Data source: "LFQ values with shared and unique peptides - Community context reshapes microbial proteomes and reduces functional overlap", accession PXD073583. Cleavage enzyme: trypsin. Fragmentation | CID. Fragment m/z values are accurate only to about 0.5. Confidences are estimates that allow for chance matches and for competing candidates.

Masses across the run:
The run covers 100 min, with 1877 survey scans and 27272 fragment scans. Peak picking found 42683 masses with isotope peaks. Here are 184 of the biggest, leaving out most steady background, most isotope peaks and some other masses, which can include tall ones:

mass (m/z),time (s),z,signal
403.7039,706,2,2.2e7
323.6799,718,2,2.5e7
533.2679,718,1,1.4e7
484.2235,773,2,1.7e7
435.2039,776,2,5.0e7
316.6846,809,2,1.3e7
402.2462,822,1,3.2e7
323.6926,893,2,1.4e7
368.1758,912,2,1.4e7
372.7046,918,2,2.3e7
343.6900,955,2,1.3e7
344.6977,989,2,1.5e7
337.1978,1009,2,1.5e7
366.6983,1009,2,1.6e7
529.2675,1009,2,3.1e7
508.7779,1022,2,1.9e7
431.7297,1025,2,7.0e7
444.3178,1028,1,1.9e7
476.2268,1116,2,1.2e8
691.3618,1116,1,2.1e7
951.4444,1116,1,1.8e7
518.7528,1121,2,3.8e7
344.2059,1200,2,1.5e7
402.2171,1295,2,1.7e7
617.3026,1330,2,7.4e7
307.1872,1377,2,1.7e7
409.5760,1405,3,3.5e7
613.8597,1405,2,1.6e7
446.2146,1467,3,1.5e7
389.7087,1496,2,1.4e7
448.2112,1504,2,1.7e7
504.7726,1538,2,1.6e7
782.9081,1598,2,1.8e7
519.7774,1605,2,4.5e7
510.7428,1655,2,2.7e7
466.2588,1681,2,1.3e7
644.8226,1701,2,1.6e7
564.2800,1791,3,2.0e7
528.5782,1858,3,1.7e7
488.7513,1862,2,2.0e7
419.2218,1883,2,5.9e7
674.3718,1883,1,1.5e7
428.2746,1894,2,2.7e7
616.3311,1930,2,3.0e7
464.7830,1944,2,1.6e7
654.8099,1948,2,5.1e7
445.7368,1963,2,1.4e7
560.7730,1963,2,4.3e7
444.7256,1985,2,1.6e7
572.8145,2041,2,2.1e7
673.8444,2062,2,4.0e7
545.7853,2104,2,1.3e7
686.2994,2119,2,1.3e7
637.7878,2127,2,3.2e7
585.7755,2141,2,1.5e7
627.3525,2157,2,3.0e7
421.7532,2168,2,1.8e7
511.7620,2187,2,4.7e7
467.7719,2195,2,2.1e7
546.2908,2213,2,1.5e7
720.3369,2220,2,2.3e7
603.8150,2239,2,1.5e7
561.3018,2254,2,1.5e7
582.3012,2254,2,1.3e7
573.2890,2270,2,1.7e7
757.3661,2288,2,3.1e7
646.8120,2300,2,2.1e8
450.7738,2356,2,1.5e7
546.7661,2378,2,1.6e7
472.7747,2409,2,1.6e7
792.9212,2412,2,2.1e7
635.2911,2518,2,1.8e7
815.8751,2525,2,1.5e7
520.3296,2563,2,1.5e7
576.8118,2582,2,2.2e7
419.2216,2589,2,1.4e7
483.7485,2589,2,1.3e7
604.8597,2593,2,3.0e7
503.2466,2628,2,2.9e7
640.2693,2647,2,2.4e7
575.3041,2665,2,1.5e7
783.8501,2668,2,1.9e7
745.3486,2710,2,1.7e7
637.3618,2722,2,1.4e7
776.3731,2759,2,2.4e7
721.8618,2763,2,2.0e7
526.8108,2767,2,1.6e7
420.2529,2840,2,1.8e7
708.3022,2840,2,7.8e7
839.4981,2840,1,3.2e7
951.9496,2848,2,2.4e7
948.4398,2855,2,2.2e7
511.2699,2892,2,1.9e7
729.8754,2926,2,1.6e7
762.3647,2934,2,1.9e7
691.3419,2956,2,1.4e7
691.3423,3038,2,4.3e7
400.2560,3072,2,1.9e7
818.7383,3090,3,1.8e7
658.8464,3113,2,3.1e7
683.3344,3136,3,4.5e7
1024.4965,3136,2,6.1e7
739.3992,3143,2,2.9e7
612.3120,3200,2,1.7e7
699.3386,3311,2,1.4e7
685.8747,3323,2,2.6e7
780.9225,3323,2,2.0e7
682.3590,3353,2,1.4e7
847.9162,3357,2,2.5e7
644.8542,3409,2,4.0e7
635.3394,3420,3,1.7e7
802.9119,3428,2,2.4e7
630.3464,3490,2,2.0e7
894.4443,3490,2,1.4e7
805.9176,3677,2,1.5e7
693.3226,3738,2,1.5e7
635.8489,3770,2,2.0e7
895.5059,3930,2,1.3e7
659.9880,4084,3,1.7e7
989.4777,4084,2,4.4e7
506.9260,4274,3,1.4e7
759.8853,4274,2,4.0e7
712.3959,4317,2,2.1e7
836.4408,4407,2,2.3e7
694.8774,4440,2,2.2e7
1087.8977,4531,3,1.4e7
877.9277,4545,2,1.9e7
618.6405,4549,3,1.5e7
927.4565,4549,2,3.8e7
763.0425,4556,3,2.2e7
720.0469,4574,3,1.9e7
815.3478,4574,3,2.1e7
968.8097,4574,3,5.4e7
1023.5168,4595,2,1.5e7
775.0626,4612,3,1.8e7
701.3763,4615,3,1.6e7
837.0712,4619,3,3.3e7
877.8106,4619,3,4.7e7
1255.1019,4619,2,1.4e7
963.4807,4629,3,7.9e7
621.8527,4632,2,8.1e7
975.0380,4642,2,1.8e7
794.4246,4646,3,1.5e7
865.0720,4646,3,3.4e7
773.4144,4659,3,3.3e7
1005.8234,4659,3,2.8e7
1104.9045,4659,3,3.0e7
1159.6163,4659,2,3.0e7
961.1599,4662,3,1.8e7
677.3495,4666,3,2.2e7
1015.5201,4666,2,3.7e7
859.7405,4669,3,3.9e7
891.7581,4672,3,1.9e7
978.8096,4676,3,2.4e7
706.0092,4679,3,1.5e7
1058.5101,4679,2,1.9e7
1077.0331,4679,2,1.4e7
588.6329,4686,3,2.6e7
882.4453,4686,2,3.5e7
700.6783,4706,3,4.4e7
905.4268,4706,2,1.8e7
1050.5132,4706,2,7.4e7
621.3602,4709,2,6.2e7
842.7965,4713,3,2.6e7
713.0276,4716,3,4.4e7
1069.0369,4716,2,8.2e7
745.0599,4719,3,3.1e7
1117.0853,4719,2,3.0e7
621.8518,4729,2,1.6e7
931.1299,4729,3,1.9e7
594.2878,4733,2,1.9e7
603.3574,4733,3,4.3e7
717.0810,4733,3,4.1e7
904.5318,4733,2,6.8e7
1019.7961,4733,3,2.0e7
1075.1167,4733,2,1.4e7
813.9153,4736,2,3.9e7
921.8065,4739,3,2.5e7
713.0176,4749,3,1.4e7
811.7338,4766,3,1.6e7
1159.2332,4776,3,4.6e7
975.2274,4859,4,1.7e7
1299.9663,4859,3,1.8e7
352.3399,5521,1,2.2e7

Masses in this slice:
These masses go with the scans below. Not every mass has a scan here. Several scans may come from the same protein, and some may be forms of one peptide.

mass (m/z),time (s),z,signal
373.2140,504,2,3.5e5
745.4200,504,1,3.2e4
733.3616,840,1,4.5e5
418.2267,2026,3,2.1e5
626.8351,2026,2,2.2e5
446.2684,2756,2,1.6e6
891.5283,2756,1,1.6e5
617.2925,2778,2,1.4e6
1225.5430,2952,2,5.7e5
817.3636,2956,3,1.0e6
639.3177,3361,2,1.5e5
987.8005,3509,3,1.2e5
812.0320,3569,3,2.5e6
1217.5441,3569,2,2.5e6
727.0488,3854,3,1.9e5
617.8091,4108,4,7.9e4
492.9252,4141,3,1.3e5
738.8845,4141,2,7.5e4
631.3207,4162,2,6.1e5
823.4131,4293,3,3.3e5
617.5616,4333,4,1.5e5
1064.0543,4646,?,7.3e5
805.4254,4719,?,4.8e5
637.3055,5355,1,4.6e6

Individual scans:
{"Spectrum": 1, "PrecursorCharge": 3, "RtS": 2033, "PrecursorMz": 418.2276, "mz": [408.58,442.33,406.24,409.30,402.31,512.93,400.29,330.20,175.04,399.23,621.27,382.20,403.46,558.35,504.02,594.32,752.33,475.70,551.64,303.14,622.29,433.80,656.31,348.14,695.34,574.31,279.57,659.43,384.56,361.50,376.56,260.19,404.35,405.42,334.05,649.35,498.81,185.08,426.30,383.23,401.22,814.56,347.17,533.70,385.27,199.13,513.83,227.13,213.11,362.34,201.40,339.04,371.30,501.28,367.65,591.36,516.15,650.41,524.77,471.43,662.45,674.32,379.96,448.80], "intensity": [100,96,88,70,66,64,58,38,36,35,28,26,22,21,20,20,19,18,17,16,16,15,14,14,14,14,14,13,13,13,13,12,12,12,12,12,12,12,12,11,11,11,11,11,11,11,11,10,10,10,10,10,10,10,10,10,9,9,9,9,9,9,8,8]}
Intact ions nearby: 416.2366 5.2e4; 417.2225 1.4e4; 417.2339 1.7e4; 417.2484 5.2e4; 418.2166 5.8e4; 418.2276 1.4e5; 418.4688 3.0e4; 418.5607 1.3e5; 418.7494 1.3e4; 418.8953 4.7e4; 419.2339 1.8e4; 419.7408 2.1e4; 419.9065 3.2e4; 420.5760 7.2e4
Peak annotations:
175.04,y1 +R
303.14,y2 +Q
402.31,y3 +V
501.28,y4 +V
558.35,y5 +G
659.43,y6 +T
330.20,y6(2+)
379.96,y7(2+) +V
382.20,b3 +EHD
594.32,b5 +IV
695.34,b6 +T
348.14,b6(2+)
752.33,b7 +G
426.30,b8(2+) +V
475.70,b9(2+) +V
385.27,y3-NH3
403.46,y3 13C
Putative IDs:
1) EHDIVTGVVQR | 99%

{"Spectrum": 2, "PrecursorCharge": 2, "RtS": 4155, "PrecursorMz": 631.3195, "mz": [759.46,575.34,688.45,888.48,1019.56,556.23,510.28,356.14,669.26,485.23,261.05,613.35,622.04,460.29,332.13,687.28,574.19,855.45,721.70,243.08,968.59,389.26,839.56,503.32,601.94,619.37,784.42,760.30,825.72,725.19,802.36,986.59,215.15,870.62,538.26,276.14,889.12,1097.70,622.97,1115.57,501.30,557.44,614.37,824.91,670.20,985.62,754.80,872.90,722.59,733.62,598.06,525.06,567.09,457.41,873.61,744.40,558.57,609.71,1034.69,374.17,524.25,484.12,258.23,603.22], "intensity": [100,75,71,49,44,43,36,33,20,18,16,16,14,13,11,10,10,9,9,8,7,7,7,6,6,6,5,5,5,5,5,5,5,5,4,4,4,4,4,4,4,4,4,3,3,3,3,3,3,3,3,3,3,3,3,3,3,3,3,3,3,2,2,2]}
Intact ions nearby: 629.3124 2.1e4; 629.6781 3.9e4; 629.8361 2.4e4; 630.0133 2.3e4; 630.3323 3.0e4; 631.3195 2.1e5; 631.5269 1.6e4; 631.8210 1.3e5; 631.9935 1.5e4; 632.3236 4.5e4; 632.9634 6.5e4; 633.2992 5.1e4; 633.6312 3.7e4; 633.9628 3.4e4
Peak annotations:
276.14,y2 +EK
389.26,y3 +L
460.29,y4 +A
575.34,y5 +D
688.45,y6 +L
759.46,y7 +A
888.48,y8 +E
1019.56,y9 +M
510.28,y9(2+)
243.08,b2 +EL
374.17,b3 +M
503.32,b4 +E
574.19,b5 +A
687.28,b6 +L
802.36,b7 +D
986.59,b9 +AL
258.23,y2-H2O
356.14,b3-H2O
485.23,b4-H2O
556.23,b5-H2O
669.26,b6-H2O
784.42,b7-H2O
855.45,b8-H2O
968.59,b9-H2O
215.15,a2
622.04,parent-H2O(2+)
670.20,b6-H2O 13C
760.30,y7 13C
Putative IDs:
1) ELMEALDALEK | 99%

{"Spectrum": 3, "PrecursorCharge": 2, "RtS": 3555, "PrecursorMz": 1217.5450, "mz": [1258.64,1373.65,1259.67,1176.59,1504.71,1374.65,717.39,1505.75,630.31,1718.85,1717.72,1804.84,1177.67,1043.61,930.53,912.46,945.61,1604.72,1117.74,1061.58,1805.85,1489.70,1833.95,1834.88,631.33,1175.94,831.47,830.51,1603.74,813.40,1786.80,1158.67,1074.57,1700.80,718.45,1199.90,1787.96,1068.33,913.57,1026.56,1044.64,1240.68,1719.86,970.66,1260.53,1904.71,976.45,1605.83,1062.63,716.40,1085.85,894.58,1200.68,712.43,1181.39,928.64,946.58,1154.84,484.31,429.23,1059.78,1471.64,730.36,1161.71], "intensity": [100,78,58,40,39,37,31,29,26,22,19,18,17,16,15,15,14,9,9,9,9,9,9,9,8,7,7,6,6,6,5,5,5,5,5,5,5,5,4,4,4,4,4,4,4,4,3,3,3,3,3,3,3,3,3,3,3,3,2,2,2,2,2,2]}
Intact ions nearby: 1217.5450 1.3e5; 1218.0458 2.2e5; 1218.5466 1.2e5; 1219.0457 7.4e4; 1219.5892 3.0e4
Peak annotations:
630.31,y6
717.39,y7 +S
830.51,y8 +I
945.61,y9 +D
1074.57,y10 +E
1161.71,y11 +S
1258.64,y12 +P
1373.65,y13 +D
1504.71,y14 +M
1603.74,y15 +V
1718.85,y16 +D
1833.95,y17 +D
1117.74,y21(2+)
429.23,b4
716.40,b7 +TAD
831.47,b8 +D
930.53,b9 +V
1061.58,b10 +M
1176.59,b11 +D
1489.70,b14 +PSE
1604.72,b15 +D
1717.72,b16 +I
1804.84,b17 +S
1240.68,y12-H2O
1700.80,y16-H2O
813.40,b8-H2O
912.46,b9-H2O
1043.61,b10-H2O
1471.64,b14-H2O
1786.80,b17-H2O
631.33,y6 13C
718.45,y7 13C
913.57,b9-H2O 13C
946.58,y9 13C
1044.64,b10-H2O 13C
1062.63,b10 13C
1177.67,b11 13C
1259.67,y12 13C
1374.65,y13 13C
1505.75,y14 13C
1605.83,b15 13C
1719.86,y16 13C
1787.96,b17-H2O 13C
1805.85,b17 13C
1834.88,y17 13C
Putative IDs:
1) TVVETADDVMDPSEDISPEDAAK | 99%

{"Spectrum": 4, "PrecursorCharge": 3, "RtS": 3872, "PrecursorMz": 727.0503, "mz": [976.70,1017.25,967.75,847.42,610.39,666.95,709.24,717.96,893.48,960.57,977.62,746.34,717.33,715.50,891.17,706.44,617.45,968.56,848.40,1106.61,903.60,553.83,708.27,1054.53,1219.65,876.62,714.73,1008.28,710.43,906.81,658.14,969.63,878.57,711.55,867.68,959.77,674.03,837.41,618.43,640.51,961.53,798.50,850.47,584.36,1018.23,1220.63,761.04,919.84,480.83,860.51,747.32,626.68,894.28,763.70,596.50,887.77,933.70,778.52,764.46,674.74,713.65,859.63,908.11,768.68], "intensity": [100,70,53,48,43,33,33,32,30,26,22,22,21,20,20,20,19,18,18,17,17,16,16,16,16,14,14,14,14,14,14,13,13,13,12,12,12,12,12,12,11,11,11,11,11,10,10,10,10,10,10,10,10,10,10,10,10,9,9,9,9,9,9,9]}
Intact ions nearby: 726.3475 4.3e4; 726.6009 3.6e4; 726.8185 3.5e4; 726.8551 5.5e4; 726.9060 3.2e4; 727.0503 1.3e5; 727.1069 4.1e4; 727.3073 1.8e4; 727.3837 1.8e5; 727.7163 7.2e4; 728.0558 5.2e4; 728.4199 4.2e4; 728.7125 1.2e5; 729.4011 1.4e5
Peak annotations:
617.45,y5
746.34,y6 +E
847.42,y7 +T
960.57,y8 +L
876.62,y16(2+)
976.70,y18(2+) +SI
1106.61,b11
553.83,b11(2+)
1219.65,b12 +I
610.39,b12(2+)
666.95,b13(2+) +L
717.33,b14(2+) +T
903.60,b17(2+) +ENE
967.75,b18(2+) +Q
1017.25,b19(2+) +V
747.32,y6 13C
848.40,y7 13C
961.53,y8 13C
1220.63,b12 13C
Putative IDs:
1) NISINLGHADAILTENEQVK | 99%

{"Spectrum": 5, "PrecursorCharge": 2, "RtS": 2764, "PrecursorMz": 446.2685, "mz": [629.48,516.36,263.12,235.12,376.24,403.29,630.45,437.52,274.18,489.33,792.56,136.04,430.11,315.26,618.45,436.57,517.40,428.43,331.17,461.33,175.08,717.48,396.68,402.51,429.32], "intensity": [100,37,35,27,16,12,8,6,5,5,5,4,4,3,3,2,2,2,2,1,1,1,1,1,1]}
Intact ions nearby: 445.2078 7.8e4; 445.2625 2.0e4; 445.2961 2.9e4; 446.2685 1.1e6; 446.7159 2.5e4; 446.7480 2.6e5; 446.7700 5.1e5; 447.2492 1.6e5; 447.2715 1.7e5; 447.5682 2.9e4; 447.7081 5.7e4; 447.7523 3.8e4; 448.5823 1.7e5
Peak annotations:
274.18,y2 +VR
403.29,y3 +E
516.36,y4 +L
629.48,y5 +I
315.26,y5(2+)
792.56,y6 +Y
263.12,b2 +VY
376.24,b3 +I
489.33,b4 +L
618.45,b5 +E
717.48,b6 +V
235.12,a2
437.52,parent-H2O(2+)
136.04,Y immonium
517.40,y4 13C
630.45,y5 13C
Putative IDs:
1) VYILEVR | 99%

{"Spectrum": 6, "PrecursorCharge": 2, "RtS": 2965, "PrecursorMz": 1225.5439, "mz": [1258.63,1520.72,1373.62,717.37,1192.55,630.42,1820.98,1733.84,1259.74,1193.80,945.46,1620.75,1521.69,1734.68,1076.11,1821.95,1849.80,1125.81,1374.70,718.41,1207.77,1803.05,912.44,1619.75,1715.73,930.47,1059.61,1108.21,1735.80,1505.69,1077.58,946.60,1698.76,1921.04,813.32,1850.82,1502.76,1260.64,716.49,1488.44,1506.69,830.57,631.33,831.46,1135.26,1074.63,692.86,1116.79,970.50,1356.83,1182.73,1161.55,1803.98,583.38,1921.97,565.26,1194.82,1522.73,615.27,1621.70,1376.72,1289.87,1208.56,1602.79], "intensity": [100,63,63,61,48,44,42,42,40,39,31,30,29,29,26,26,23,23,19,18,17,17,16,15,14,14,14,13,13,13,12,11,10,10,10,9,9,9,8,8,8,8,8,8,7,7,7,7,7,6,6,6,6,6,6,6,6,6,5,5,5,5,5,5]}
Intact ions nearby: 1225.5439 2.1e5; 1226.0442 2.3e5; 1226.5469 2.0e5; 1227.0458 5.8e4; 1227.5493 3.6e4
Compared with scan 3, this peptide measures about 16.00 Da heavier. Recurring here: that scan's y6, y7, y8, y9, y10, y11, y12 and y13. Moved by the same mass: scan 3's b10 to 1077.58, b11 to 1192.55, b14 to 1505.69, b15 to 1620.75, b16 to 1733.84.
Peak annotations:
630.42,y6
717.37,y7 +S
830.57,y8 +I
945.46,y9 +D
1074.63,y10 +E
1161.55,y11 +S
1258.63,y12 +P
1373.62,y13 +D
1520.72,y14 +M[Oxidation]
1619.75,y15 +V
1849.80,y17 +DD
1921.04,y18 +A
1076.11,y20(2+) +ET
1125.81,y21(2+) +V
716.49,b7
831.46,b8 +D
930.47,b9 +V
1077.58,b10 +M[Oxidation]
1192.55,b11 +D
1376.72,b13 +PS
1505.69,b14 +E
1620.75,b15 +D
1733.84,b16 +I
1820.98,b17 +S
1502.76,y14-H2O
583.38,b6-H2O
813.32,b8-H2O
912.44,b9-H2O
1059.61,b10-H2O
1715.73,b16-H2O
631.33,y6 13C
718.41,y7 13C
946.60,y9 13C
1259.74,y12 13C
1374.70,y13 13C
1506.69,b14 13C
1521.69,y14 13C
1621.70,b15 13C
1734.68,b16 13C
1821.95,b17 13C
1850.82,y17 13C
1921.97,y18 13C
Putative IDs:
1) TVVETADDVM[Oxidation]DPSEDISPEDAAK | 99%

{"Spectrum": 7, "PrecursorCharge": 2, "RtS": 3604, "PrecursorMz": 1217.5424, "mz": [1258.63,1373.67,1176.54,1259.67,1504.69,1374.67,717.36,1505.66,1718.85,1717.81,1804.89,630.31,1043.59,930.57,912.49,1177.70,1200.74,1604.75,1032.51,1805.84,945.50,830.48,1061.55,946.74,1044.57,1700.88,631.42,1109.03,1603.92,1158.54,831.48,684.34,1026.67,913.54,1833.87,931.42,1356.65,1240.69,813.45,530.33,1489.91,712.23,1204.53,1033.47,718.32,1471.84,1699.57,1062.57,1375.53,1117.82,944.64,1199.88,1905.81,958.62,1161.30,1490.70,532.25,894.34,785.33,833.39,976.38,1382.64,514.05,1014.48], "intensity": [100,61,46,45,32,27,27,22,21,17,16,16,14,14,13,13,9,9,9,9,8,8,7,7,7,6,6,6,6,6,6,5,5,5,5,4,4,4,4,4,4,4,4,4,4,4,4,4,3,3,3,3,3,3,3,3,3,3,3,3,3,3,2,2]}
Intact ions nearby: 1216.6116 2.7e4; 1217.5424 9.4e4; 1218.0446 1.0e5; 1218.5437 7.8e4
Same precursor as scan 3. The peaks in common include scan 3's y7, y8, y9, y12, y13, y14, y16 and y17.
Peak annotations:
630.31,y6
717.36,y7 +S
830.48,y8 +I
945.50,y9 +D
1258.63,y12 +PSE
1373.67,y13 +D
1504.69,y14 +M
1718.85,y16 +DV
1833.87,y17 +D
530.33,b5
930.57,b9
1061.55,b10 +M
1176.54,b11 +D
1604.75,b15
1717.81,b16 +I
1804.89,b17 +S
1240.69,y12-H2O
1356.65,y13-NH3
1700.88,y16-H2O
912.49,b9-H2O
1043.59,b10-H2O
1158.54,b11-H2O
631.42,y6 13C
718.32,y7 13C
913.54,b9-H2O 13C
931.42,b9 13C
1044.57,b10-H2O 13C
1062.57,b10 13C
1177.70,b11 13C
1259.67,y12 13C
1374.67,y13 13C
1505.66,y14 13C
1805.84,b17 13C
Putative IDs:
1) TVVETADDVMDPSEDISPEDAAK | 99%

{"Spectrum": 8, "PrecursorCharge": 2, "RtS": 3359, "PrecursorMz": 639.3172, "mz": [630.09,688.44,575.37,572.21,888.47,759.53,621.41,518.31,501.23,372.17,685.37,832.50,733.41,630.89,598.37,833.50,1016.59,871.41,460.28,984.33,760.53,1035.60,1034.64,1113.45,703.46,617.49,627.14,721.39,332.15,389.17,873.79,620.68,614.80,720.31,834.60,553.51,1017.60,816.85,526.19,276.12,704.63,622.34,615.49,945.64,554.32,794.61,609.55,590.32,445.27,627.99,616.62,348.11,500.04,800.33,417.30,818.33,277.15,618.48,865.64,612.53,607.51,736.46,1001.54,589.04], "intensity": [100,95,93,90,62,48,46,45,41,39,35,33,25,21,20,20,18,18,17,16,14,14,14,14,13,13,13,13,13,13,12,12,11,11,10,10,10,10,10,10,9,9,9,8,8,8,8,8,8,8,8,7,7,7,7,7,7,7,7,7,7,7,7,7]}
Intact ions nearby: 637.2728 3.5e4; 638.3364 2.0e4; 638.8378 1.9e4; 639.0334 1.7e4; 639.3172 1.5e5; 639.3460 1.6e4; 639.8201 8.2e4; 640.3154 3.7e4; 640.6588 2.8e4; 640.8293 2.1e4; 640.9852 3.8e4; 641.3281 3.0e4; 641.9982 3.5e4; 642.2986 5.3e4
Against scan 2, this peptide measures about 16.00 Da heavier. Shared peaks include that scan's y2, y3, y4, y5, y6, y7 and y8. Moved by the same mass, divided by the ion's charge: that scan's b5 to 590.32, b6 to 703.46, b7 to 818.33, y9 to 1035.60, y9(2+) to 518.31.
Peak annotations:
276.12,y2 +EK
389.17,y3 +L
460.28,y4 +A
575.37,y5 +D
688.44,y6 +L
759.53,y7 +A
888.47,y8 +E
1035.60,y9 +M[Oxidation]
518.31,y9(2+)
590.32,b5
703.46,b6 +L
818.33,b7 +D
372.17,b3-H2O
501.23,b4-H2O
572.21,b5-H2O
685.37,b6-H2O
800.33,b7-H2O
871.41,b8-H2O
630.09,parent-H2O(2+)
760.53,y7 13C
Putative IDs:
1) ELM[Oxidation]EALDALEK | 99%

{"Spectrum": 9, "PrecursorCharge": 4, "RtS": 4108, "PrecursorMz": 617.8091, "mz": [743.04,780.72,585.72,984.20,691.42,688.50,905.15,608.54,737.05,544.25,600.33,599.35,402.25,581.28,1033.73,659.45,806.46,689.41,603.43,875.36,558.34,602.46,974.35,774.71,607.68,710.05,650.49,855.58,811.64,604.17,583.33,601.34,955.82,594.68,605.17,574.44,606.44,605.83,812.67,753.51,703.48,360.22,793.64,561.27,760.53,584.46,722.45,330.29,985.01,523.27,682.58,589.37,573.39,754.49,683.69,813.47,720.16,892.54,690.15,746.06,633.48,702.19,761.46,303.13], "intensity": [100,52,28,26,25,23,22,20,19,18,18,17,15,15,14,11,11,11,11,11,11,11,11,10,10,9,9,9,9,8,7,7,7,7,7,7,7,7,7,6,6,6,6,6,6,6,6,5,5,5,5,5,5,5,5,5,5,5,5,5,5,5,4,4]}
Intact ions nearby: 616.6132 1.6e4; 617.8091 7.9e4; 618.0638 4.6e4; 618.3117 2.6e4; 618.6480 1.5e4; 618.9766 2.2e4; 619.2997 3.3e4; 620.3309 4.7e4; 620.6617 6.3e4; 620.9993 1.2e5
Peak annotations:
303.13,y2 +QR
402.25,y3 +V
558.34,y5 +GV
659.45,y6 +T
688.50,y17(3+)
743.04,y18(3+) +Y
780.72,y19(3+) +I
608.54,b10(2+)
855.58,b14(2+)
905.15,b15(2+) +V
984.20,b17(2+) +TG
1033.73,b18(2+) +V
599.35,b10-H2O(2+)
650.49,y16(3+) or b17-H2O(3+)
Putative IDs:
1) GAIYNEYFEKEHDIVTGVVQR isolated at M+1 | 20%
2) GAIYN[Deamidated]EYFEKEHDIVTGVVQR | 15%
The 1 Da shift has two readings: isotope or deamidation.

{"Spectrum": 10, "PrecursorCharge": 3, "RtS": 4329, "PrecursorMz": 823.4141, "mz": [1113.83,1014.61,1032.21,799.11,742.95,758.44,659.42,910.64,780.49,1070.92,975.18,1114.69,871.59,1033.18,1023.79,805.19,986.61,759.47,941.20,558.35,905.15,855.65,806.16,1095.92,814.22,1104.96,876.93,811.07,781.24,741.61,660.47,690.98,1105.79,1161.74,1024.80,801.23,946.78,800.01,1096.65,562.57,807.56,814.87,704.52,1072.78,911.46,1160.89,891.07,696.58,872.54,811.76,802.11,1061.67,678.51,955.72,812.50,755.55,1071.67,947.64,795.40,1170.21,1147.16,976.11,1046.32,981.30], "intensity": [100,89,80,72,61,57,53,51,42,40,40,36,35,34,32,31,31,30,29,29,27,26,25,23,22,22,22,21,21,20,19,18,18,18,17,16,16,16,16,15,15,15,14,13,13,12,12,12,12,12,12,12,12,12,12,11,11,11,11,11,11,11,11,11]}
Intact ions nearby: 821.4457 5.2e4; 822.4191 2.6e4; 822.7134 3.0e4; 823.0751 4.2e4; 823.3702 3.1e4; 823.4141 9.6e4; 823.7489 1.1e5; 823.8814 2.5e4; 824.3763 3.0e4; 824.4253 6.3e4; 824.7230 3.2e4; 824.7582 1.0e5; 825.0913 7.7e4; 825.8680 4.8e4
Peak annotations:
558.35,y5
659.42,y6 +T
758.44,y7 +V
871.59,y8 +I
986.61,y9 +D
562.57,y10(2+) +H
690.98,y12(2+) +KE
755.55,y13(2+) +E
910.64,y15(2+) +YF
975.18,y16(2+) +E
1032.21,y17(2+) +N
1113.83,y18(2+) +Y
742.95,y18(3+)
1170.21,y19(2+) +I
780.49,y19(3+)
741.61,b12(2+)
799.11,b13(2+) +D
855.65,b14(2+) +I
905.15,b15(2+) +V
955.72,b16(2+) +T
1147.16,b20(2+)
660.47,y6 13C
759.47,y7 13C
872.54,y8 13C
Putative IDs:
1) GAIYNEYFEKEHDIVTGVVQR isolated at M+1 | 98%

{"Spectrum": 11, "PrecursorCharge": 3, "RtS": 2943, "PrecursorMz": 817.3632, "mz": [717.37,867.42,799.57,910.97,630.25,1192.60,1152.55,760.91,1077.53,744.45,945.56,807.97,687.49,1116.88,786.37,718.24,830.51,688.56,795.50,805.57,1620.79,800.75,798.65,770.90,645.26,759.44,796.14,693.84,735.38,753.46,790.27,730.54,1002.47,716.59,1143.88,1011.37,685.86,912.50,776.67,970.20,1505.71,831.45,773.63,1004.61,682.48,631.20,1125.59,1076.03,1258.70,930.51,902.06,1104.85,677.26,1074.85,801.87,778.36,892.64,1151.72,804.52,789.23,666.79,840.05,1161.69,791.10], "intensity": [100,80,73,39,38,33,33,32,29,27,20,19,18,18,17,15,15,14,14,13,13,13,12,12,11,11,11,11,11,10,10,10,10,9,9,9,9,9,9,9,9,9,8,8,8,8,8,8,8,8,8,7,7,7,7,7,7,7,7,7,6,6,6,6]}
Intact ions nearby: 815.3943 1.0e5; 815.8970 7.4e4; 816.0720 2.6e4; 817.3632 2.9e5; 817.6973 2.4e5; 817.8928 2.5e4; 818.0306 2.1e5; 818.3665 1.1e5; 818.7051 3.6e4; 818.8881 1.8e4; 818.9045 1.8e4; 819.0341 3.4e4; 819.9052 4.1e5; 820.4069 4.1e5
The same neutral mass as scan 6, at another charge and at about the same time. Shared peaks include that scan's b15, y7, y8, y9, y11, y12, y20(2+) and y21(2+).
Peak annotations:
717.37,y7
830.51,y8 +I
945.56,y9 +D
1161.69,y11 +SE
1258.70,y12 +P
687.49,y13(2+) +D
760.91,y14(2+) +M[Oxidation]
1011.37,y19(2+)
1076.03,y20(2+) +E
1125.59,y21(2+) +V
930.51,b9
1077.53,b10 +M[Oxidation]
1192.60,b11 +D
645.26,b12(2+) +P
1505.71,b14 +SE
753.46,b14(2+)
1620.79,b15 +D
867.42,b16(2+) +I
910.97,b17(2+) +S
1152.55,b22(2+)
1002.47,y19-H2O(2+)
912.50,b9-H2O
744.45,b14-H2O(2+)
902.06,b17-H2O(2+)
630.25,y6 or y12(2+)
718.24,y7 13C
Putative IDs:
1) TVVETADDVM[Oxidation]DPSEDISPEDAAK | 99%

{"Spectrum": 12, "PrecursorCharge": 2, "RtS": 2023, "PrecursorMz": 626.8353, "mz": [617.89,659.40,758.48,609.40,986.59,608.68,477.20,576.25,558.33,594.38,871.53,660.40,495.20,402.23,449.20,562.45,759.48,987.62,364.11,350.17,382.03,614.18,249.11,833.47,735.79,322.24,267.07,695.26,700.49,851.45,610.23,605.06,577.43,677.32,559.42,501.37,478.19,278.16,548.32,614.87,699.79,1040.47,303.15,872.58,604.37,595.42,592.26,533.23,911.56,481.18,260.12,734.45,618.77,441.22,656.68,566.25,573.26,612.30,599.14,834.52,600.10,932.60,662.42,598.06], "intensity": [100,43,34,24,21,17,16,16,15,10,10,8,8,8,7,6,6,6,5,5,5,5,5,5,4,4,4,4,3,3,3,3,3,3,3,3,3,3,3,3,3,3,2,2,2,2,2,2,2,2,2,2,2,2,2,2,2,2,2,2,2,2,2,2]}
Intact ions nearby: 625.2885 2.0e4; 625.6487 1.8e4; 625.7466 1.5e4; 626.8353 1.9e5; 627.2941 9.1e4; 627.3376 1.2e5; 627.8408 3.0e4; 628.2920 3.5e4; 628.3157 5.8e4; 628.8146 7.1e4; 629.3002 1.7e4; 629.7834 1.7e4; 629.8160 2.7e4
The same neutral mass as scan 1, in a different charge state and at about the same time. Recurring here: scan 1's b3, b5, b6, y2, y3, y4, y5 and y6.
Peak annotations:
303.15,y2 +QR
402.23,y3 +V
501.37,y4 +V
558.33,y5 +G
659.40,y6 +T
758.48,y7 +V
871.53,y8 +I
986.59,y9 +D
562.45,y10(2+) +H
267.07,b2 +EH
382.03,b3 +D
495.20,b4 +I
594.38,b5 +V
695.26,b6 +T
851.45,b8 +GV
249.11,b2-H2O
364.11,b3-H2O
477.20,b4-H2O
576.25,b5-H2O
677.32,b6-H2O
833.47,b8-H2O
617.89,parent-H2O(2+)
559.42,y5 13C
577.43,b5-H2O 13C
595.42,b5 13C
660.40,y6 13C
759.48,y7 13C
834.52,b8-H2O 13C
872.58,y8 13C
987.62,y9 13C
Putative IDs:
1) EHDIVTGVVQR | 99%

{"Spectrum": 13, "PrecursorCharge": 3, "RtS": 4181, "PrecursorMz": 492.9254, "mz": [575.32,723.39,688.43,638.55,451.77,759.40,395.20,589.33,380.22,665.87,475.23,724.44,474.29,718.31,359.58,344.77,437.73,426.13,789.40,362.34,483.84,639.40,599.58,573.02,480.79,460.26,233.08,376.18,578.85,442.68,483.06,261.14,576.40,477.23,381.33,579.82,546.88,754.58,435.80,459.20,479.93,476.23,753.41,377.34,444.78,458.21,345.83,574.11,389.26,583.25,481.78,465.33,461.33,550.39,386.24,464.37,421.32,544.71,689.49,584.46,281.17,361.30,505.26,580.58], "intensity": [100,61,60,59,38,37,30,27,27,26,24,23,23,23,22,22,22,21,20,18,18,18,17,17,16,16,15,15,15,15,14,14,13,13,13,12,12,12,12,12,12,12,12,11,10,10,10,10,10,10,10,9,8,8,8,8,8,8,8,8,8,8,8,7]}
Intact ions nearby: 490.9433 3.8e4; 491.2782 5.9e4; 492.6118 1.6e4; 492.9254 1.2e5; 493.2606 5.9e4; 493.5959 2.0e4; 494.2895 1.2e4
Against scan 2, the neutral mass is about 215.13 Da heavier. Shared peaks include that scan's y3, y4, y5, y6 and y7. Shifted by that mass: that scan's b2 to 458.21 (b4 here), b3 to 589.33 (b5 here), b4 to 718.31 (b6 here), b5 to 789.40 (b7 here).
Peak annotations:
389.26,y3 +LEK
460.26,y4 +A
575.32,y5 +D
688.43,y6 +L
344.77,y6(2+)
759.40,y7 +A
380.22,y7(2+)
444.78,y8(2+) +E
458.21,b4
589.33,b5 +M
718.31,b6 +E
789.40,b7 +A
395.20,b7(2+)
451.77,b8(2+) +L
544.71,b10(2+) +DA
665.87,b12(2+) +LE
576.40,y5 13C
689.49,y6 13C
Putative IDs:
1) SKELMEALDALEK | 99%

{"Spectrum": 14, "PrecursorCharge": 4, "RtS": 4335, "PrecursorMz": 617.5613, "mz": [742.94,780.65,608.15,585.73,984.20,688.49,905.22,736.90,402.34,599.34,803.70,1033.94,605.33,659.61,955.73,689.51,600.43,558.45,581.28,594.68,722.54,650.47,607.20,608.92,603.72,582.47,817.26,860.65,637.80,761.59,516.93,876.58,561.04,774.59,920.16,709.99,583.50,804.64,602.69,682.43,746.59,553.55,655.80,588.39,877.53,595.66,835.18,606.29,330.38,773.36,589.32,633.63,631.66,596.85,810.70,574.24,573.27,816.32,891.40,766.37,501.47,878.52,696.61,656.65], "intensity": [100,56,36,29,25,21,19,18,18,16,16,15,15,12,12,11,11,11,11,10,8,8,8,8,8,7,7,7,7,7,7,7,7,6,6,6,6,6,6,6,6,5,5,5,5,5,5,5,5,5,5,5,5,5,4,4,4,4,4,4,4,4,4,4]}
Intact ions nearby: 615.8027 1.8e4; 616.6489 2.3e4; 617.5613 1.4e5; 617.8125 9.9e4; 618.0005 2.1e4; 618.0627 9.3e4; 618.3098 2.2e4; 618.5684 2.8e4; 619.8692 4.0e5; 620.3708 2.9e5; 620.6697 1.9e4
Compared with scan 1, the neutral mass is about 1214.56 Da heavier. Recurring here: scan 1's y3, y5 and y6. Shifted by that mass, divided by the ion's charge: that scan's b6(2+) to 955.73 (b16(2+) here), b8(2+) to 1033.94 (b18(2+) here).
Peak annotations:
402.34,y3 +VQR
558.45,y5 +GV
659.61,y6 +T
688.49,y17(3+)
742.94,y18(3+) +Y
780.65,y19(3+) +I
608.15,b10(2+)
905.22,b15(2+)
955.73,b16(2+) +T
984.20,b17(2+) +G
1033.94,b18(2+) +V
722.54,b19(3+) +V
599.34,b10-H2O(2+)
650.47,y16(3+) or b17-H2O(3+)
Putative IDs:
1) GAIYNEYFEKEHDIVTGVVQR | 75%

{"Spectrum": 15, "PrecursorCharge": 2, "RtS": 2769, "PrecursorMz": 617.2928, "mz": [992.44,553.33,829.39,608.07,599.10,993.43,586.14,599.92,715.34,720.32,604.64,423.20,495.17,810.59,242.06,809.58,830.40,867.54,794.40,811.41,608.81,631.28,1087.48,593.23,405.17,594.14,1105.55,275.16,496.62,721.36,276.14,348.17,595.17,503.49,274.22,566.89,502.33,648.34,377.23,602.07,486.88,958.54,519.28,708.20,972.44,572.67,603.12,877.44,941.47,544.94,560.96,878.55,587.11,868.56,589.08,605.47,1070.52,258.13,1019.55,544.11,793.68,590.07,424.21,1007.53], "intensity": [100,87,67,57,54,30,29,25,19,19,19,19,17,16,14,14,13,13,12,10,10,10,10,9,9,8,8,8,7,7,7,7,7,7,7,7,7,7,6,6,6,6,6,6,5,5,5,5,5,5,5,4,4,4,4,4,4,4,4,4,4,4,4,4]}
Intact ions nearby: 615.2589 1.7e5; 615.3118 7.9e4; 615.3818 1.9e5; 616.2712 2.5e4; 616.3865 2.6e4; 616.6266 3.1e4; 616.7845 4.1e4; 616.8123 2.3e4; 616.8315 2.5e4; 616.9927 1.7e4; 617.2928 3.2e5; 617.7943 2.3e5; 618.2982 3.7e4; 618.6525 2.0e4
Peak annotations:
276.14,y2 +EK
423.20,y3 +F
715.34,y5 +EY
829.39,y6 +N
992.44,y7 +Y
1105.55,y8 +I
553.33,y8(2+)
242.06,b3 +GAI
405.17,b4 +Y
519.28,b5 +N
648.34,b6 +E
958.54,b8 +YF
1087.48,b9 +E
258.13,y2-H2O
631.28,b6-NH3
794.40,b7-NH3
941.47,b8-NH3
1070.52,b9-NH3
377.23,a4
608.07,parent-H2O(2+)
424.21,y3 13C
830.40,y6 13C
993.43,y7 13C
Putative IDs:
1) GAIYNEYFEK | 99%

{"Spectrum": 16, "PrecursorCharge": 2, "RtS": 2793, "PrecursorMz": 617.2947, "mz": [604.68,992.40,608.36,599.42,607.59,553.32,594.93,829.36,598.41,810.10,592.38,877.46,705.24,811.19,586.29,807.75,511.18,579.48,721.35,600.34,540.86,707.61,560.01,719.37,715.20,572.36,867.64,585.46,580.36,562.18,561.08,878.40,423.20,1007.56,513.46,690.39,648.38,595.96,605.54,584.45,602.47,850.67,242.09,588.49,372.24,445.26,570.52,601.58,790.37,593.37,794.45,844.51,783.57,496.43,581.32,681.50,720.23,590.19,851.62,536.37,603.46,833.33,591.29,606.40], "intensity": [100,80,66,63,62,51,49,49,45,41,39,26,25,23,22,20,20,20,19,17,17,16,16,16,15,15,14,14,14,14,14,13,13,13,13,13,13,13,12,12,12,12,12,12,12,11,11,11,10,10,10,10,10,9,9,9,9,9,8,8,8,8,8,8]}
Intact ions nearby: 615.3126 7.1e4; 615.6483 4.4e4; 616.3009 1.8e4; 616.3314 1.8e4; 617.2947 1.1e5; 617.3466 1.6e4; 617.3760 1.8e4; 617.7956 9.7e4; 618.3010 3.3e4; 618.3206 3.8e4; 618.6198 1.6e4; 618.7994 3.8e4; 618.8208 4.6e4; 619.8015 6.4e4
The same precursor as scan 15 and at about the same time. The peaks in common include scan 15's b3, b6, y3, y5, y6, y7 and y8(2+).
Peak annotations:
423.20,y3 +FEK
586.29,y4 +Y
715.20,y5 +E
829.36,y6 +N
992.40,y7 +Y
553.32,y8(2+) +I
242.09,b3 +GAI
648.38,b6 +YNE
608.36,parent-H2O(2+)
Putative IDs:
1) GAIYNEYFEK | 99%

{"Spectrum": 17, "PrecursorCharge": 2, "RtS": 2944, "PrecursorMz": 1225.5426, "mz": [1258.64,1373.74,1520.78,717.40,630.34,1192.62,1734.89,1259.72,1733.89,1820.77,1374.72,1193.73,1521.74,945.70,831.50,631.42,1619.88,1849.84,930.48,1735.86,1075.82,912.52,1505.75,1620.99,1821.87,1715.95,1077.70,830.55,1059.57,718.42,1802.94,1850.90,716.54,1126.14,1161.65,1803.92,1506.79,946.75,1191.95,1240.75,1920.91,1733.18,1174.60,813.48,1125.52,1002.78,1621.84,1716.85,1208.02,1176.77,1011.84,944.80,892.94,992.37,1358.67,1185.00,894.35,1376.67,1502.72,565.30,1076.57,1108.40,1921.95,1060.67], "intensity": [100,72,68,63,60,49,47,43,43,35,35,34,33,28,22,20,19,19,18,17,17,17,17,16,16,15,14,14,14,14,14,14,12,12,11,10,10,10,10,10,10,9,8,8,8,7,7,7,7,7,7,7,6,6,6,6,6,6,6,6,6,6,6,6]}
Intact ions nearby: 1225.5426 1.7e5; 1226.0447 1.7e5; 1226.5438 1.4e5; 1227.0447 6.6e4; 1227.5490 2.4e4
Same precursor as scan 6 and at about the same time. The peaks in common include scan 6's y11, y12, y13, y14, y15, y17, y18 and y21(2+).
Peak annotations:
630.34,y6
717.40,y7 +S
830.55,y8 +I
945.70,y9 +D
1161.65,y11 +SE
1258.64,y12 +P
1373.74,y13 +D
1520.78,y14 +M[Oxidation]
1619.88,y15 +V
1734.89,y16 +D
1849.84,y17 +D
1920.91,y18 +A
1125.52,y21(2+) +VET
716.54,b7
831.50,b8 +D
930.48,b9 +V
1077.70,b10 +M[Oxidation]
1192.62,b11 +D
1376.67,b13 +PS
1505.75,b14 +E
1733.89,b16 +DI
1820.77,b17 +S
1240.75,y12-H2O
1502.72,y14-H2O
1002.78,y19-H2O(2+)
912.52,b9-H2O
1059.57,b10-H2O
1174.60,b11-H2O
1358.67,b13-H2O
1715.95,b16-H2O
1802.94,b17-H2O
631.42,y6 13C
718.42,y7 13C
946.75,y9 13C
1060.67,b10-H2O 13C
1193.73,b11 13C
1259.72,y12 13C
1374.72,y13 13C
1506.79,b14 13C
1521.74,y14 13C
1620.99,y15 13C
1735.86,y16 13C
1803.92,b17-H2O 13C
1821.87,b17 13C
1850.90,y17 13C
1921.95,y18 13C
Putative IDs:
1) TVVETADDVM[Oxidation]DPSEDISPEDAAK | 99%

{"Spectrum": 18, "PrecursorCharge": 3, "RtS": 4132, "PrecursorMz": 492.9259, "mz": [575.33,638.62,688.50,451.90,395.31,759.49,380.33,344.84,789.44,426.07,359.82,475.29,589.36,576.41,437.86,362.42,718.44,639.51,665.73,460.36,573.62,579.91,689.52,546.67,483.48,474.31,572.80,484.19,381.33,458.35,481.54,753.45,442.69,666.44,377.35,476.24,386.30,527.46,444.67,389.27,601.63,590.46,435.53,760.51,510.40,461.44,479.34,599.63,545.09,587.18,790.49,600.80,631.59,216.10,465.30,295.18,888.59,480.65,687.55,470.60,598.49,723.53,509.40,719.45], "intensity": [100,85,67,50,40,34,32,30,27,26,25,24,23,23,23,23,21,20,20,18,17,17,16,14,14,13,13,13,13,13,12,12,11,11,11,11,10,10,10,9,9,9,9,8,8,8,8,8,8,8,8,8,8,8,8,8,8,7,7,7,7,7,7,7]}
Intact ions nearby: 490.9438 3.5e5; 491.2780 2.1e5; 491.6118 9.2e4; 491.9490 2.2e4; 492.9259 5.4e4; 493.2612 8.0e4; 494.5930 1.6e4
The same precursor as scan 13. Recurring here: that scan's b10(2+), y3, y4, y5, y6, y6(2+), y7 and y7(2+).
Peak annotations:
389.27,y3 +LEK
460.36,y4 +A
575.33,y5 +D
688.50,y6 +L
344.84,y6(2+)
759.49,y7 +A
380.33,y7(2+)
888.59,y8 +E
510.40,y9(2+) +M
631.59,y11(2+) +EL
216.10,b2 +SK
458.35,b4 +EL
589.36,b5 +M
295.18,b5(2+)
718.44,b6 +E
359.82,b6(2+)
789.44,b7 +A
395.31,b7(2+)
451.90,b8(2+) +L
509.40,b9(2+) +D
545.09,b10(2+) +A
601.63,b11(2+) +L
576.41,y5 13C
590.46,b5 13C
689.52,y6 13C
719.45,b6 13C
760.51,y7 13C
790.49,b7 13C
Putative IDs:
1) SKELMEALDALEK | 99%

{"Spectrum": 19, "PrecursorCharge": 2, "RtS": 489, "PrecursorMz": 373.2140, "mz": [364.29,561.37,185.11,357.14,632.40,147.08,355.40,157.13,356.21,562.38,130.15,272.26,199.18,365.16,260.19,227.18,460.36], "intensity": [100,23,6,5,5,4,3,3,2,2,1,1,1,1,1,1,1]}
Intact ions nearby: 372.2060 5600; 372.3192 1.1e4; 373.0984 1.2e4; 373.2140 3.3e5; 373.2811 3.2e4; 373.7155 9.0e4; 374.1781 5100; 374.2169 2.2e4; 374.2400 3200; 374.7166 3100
Peak annotations:
147.08,y1 +K
561.37,y5
632.40,y6 +A
185.11,b2 +IA
157.13,a2
364.29,parent-H2O(2+)
562.38,y5 13C
Putative IDs:
1) IATQNAK | 99%

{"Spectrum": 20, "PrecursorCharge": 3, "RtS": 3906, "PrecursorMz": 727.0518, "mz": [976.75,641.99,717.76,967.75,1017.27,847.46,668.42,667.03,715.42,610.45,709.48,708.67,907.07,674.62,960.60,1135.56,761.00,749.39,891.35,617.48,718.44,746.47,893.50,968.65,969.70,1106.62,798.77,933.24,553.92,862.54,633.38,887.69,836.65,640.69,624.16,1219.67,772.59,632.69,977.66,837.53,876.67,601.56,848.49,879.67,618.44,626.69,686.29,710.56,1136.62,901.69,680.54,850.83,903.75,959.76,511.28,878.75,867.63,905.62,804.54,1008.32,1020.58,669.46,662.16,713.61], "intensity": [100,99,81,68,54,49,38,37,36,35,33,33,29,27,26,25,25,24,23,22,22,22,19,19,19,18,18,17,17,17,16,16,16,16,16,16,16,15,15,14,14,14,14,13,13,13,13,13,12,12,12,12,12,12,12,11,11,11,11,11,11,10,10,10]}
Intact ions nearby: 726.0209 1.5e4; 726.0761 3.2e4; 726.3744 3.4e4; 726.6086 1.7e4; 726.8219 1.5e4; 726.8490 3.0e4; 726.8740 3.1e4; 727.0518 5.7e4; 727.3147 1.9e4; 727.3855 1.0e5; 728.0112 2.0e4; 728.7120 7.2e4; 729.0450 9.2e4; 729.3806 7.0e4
The same precursor as scan 4. Shared peaks include scan 4's b18(2+), b19(2+), y5, y6, y7, y8, y16(2+) and y18(2+).
Peak annotations:
617.48,y5
746.47,y6 +E
847.46,y7 +T
960.60,y8 +L
876.67,y16(2+)
933.24,y17(2+) +I
976.75,y18(2+) +S
1106.62,b11
553.92,b11(2+)
1219.67,b12 +I
610.45,b12(2+)
667.03,b13(2+) +L
717.76,b14(2+) +T
903.75,b17(2+) +ENE
967.75,b18(2+) +Q
1017.27,b19(2+) +V
708.67,b14-H2O(2+)
848.49,y7 13C
Putative IDs:
1) NISINLGHADAILTENEQVK | 99%

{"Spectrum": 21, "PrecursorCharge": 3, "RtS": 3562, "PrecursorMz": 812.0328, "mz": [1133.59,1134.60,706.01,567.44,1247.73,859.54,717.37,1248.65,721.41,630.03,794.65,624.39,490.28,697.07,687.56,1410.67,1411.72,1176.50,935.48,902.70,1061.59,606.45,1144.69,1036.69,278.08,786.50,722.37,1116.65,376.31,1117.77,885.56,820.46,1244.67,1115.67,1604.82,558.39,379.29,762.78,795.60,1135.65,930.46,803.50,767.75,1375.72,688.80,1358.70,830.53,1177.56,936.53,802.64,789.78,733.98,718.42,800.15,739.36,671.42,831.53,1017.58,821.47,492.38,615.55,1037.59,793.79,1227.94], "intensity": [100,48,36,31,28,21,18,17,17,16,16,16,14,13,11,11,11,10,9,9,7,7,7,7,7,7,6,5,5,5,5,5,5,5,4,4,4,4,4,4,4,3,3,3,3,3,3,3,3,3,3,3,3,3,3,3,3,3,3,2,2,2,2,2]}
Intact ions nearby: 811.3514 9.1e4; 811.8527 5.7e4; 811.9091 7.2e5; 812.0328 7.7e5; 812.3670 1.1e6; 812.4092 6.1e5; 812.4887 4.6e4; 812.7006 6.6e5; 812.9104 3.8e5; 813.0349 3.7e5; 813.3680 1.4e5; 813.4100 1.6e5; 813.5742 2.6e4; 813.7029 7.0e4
Same neutral mass as scan 3, at another charge and at about the same time. The peaks in common include scan 3's b9, b10, b11, b15, y7 and y8.
Peak annotations:
717.37,y7
830.53,y8 +I
630.03,y12(2+)
687.56,y13(2+) +D
930.46,b9
1061.59,b10 +M
1176.50,b11 +D
1604.82,b15
859.54,b16(2+) +I
902.70,b17(2+) +S
718.42,y7 13C
1177.56,b11 13C
Putative IDs:
1) TVVETADDVMDPSEDISPEDAAK | 90%

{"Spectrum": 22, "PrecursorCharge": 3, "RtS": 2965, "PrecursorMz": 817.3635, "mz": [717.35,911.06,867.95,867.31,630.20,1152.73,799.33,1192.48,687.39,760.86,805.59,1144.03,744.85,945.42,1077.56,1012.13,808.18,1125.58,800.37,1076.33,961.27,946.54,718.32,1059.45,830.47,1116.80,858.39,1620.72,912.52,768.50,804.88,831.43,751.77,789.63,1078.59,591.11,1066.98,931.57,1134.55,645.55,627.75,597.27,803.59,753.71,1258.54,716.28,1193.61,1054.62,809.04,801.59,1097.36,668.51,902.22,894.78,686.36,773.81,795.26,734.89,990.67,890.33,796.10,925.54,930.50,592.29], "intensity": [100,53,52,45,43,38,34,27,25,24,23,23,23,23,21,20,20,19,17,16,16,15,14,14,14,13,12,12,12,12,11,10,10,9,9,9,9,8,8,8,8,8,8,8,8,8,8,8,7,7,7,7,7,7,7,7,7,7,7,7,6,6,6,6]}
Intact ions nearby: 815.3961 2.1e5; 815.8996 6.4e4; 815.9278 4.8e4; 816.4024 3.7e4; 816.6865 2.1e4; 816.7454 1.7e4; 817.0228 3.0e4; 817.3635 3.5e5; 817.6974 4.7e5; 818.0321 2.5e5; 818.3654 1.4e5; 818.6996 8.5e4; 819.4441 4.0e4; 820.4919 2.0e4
Same precursor as scan 11 and at about the same time. Shared peaks include scan 11's y7, y8, y9, y12, y13(2+), y14(2+), y20(2+) and y21(2+).
Peak annotations:
717.35,y7
830.47,y8 +I
945.42,y9 +D
1258.54,y12 +PSE
687.39,y13(2+) +D
760.86,y14(2+) +M[Oxidation]
867.95,y16(2+) +DV
925.54,y17(2+) +D
961.27,y18(2+) +A
1076.33,y20(2+) +ET
1125.58,y21(2+) +V
716.28,b7
930.50,b9 +DV
1077.56,b10 +M[Oxidation]
1192.48,b11 +D
645.55,b12(2+) +P
1620.72,b15 +SED
867.31,b16(2+) +I
911.06,b17(2+) +S
1152.73,b22(2+)
751.77,y14-H2O(2+)
1066.98,y20-H2O(2+)
912.52,b9-H2O
1059.45,b10-H2O
858.39,b16-H2O(2+)
630.20,y6 or y12(2+)
718.32,y7 13C
946.54,y9 13C
1078.59,b10 13C
1193.61,b11 13C
Putative IDs:
1) TVVETADDVM[Oxidation]DPSEDISPEDAAK | 99%

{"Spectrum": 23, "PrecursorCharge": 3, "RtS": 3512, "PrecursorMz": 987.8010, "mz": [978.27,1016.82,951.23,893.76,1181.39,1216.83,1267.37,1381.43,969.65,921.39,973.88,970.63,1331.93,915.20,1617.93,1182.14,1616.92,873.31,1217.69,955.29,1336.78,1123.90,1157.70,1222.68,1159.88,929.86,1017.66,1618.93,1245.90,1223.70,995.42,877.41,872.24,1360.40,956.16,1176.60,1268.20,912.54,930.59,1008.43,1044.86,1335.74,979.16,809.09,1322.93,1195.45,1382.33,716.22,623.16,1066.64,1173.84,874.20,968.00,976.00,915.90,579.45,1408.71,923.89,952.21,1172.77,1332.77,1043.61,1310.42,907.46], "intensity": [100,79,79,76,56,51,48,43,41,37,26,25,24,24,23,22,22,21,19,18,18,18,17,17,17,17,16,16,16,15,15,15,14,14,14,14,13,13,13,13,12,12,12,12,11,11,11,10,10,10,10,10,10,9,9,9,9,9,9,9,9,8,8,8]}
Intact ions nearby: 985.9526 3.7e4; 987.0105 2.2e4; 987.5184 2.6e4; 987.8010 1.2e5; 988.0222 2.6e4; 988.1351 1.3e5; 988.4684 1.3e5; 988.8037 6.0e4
Peak annotations:
1157.70,y10
579.45,y10(2+)
893.76,y16(2+)
951.23,y17(2+) +D
1016.82,y18(2+) +M
1123.90,y20(2+) +DV
1181.39,y21(2+) +D
1216.83,y22(2+) +A
1267.37,y23(2+) +T
1331.93,y24(2+) +E
1381.43,y25(2+) +V
921.39,y25(3+)
716.22,b7
930.59,b9 +DV
1176.60,b11 +MD
1360.40,b13 +PS
1043.61,y9-NH3 or b10-H2O
1322.93,b25(2+) or y24-H2O(2+)
Putative IDs:
1) TVVETADDVMDPSEDISPEDAAKIDK[Carbamyl]K | 20%
2) TVVETADDVMDPSEDISPEDAAK[Carbamyl]IDKK | 15%
These differ only in where the modification sits.

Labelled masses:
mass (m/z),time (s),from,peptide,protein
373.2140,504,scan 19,IATQNAK,nusA
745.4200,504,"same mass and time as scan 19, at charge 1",IATQNAK,nusA
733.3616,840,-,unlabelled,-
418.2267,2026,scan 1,EHDIVTGVVQR,nusA
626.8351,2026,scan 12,EHDIVTGVVQR,nusA
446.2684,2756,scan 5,VYILEVR,nusA
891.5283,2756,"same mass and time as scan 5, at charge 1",VYILEVR,nusA
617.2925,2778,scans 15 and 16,GAIYNEYFEK,nusA
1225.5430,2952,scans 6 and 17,TVVETADDVM[Oxidation]DPSEDISPEDAAK,nusA
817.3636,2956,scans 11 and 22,TVVETADDVM[Oxidation]DPSEDISPEDAAK,nusA
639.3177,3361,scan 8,ELM[Oxidation]EALDALEK,nusA
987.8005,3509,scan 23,TVVETADDVMDPSEDISPEDAAKIDK[Carbamyl]K (only a guess),"nusA, if the peptide is right"
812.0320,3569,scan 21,TVVETADDVMDPSEDISPEDAAK,nusA
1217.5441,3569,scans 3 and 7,TVVETADDVMDPSEDISPEDAAK,nusA
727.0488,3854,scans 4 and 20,NISINLGHADAILTENEQVK,nusA
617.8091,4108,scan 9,GAIYNEYFEKEHDIVTGVVQR isolated at M+1 (only a guess),"nusA, if the peptide is right"
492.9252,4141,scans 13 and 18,SKELMEALDALEK,nusA
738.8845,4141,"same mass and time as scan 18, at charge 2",SKELMEALDALEK,nusA
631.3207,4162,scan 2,ELMEALDALEK,nusA
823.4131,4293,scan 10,GAIYNEYFEKEHDIVTGVVQR isolated at M+1,nusA
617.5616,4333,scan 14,GAIYNEYFEKEHDIVTGVVQR (uncertain),"nusA, if the peptide is right"
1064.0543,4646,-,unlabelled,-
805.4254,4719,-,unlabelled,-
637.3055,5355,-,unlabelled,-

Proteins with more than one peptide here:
- Scans 1, 2, 3, 4, 5, 6, 7, 8, 10, 11, 12, 13, 15, 16, 17, 18, 19, 20, 21 and 22: 9 peptides of Transcription termination/antitermination protein NusA (nusA, A0A1M6CCX3, Butyrivibrio fibrisolvens). These scans cover residues 2-14, 63-85, 108-114, 127-147, 152-171 and 183-189 of its 397 residues. Scans 9, 14 and 23 may belong here too.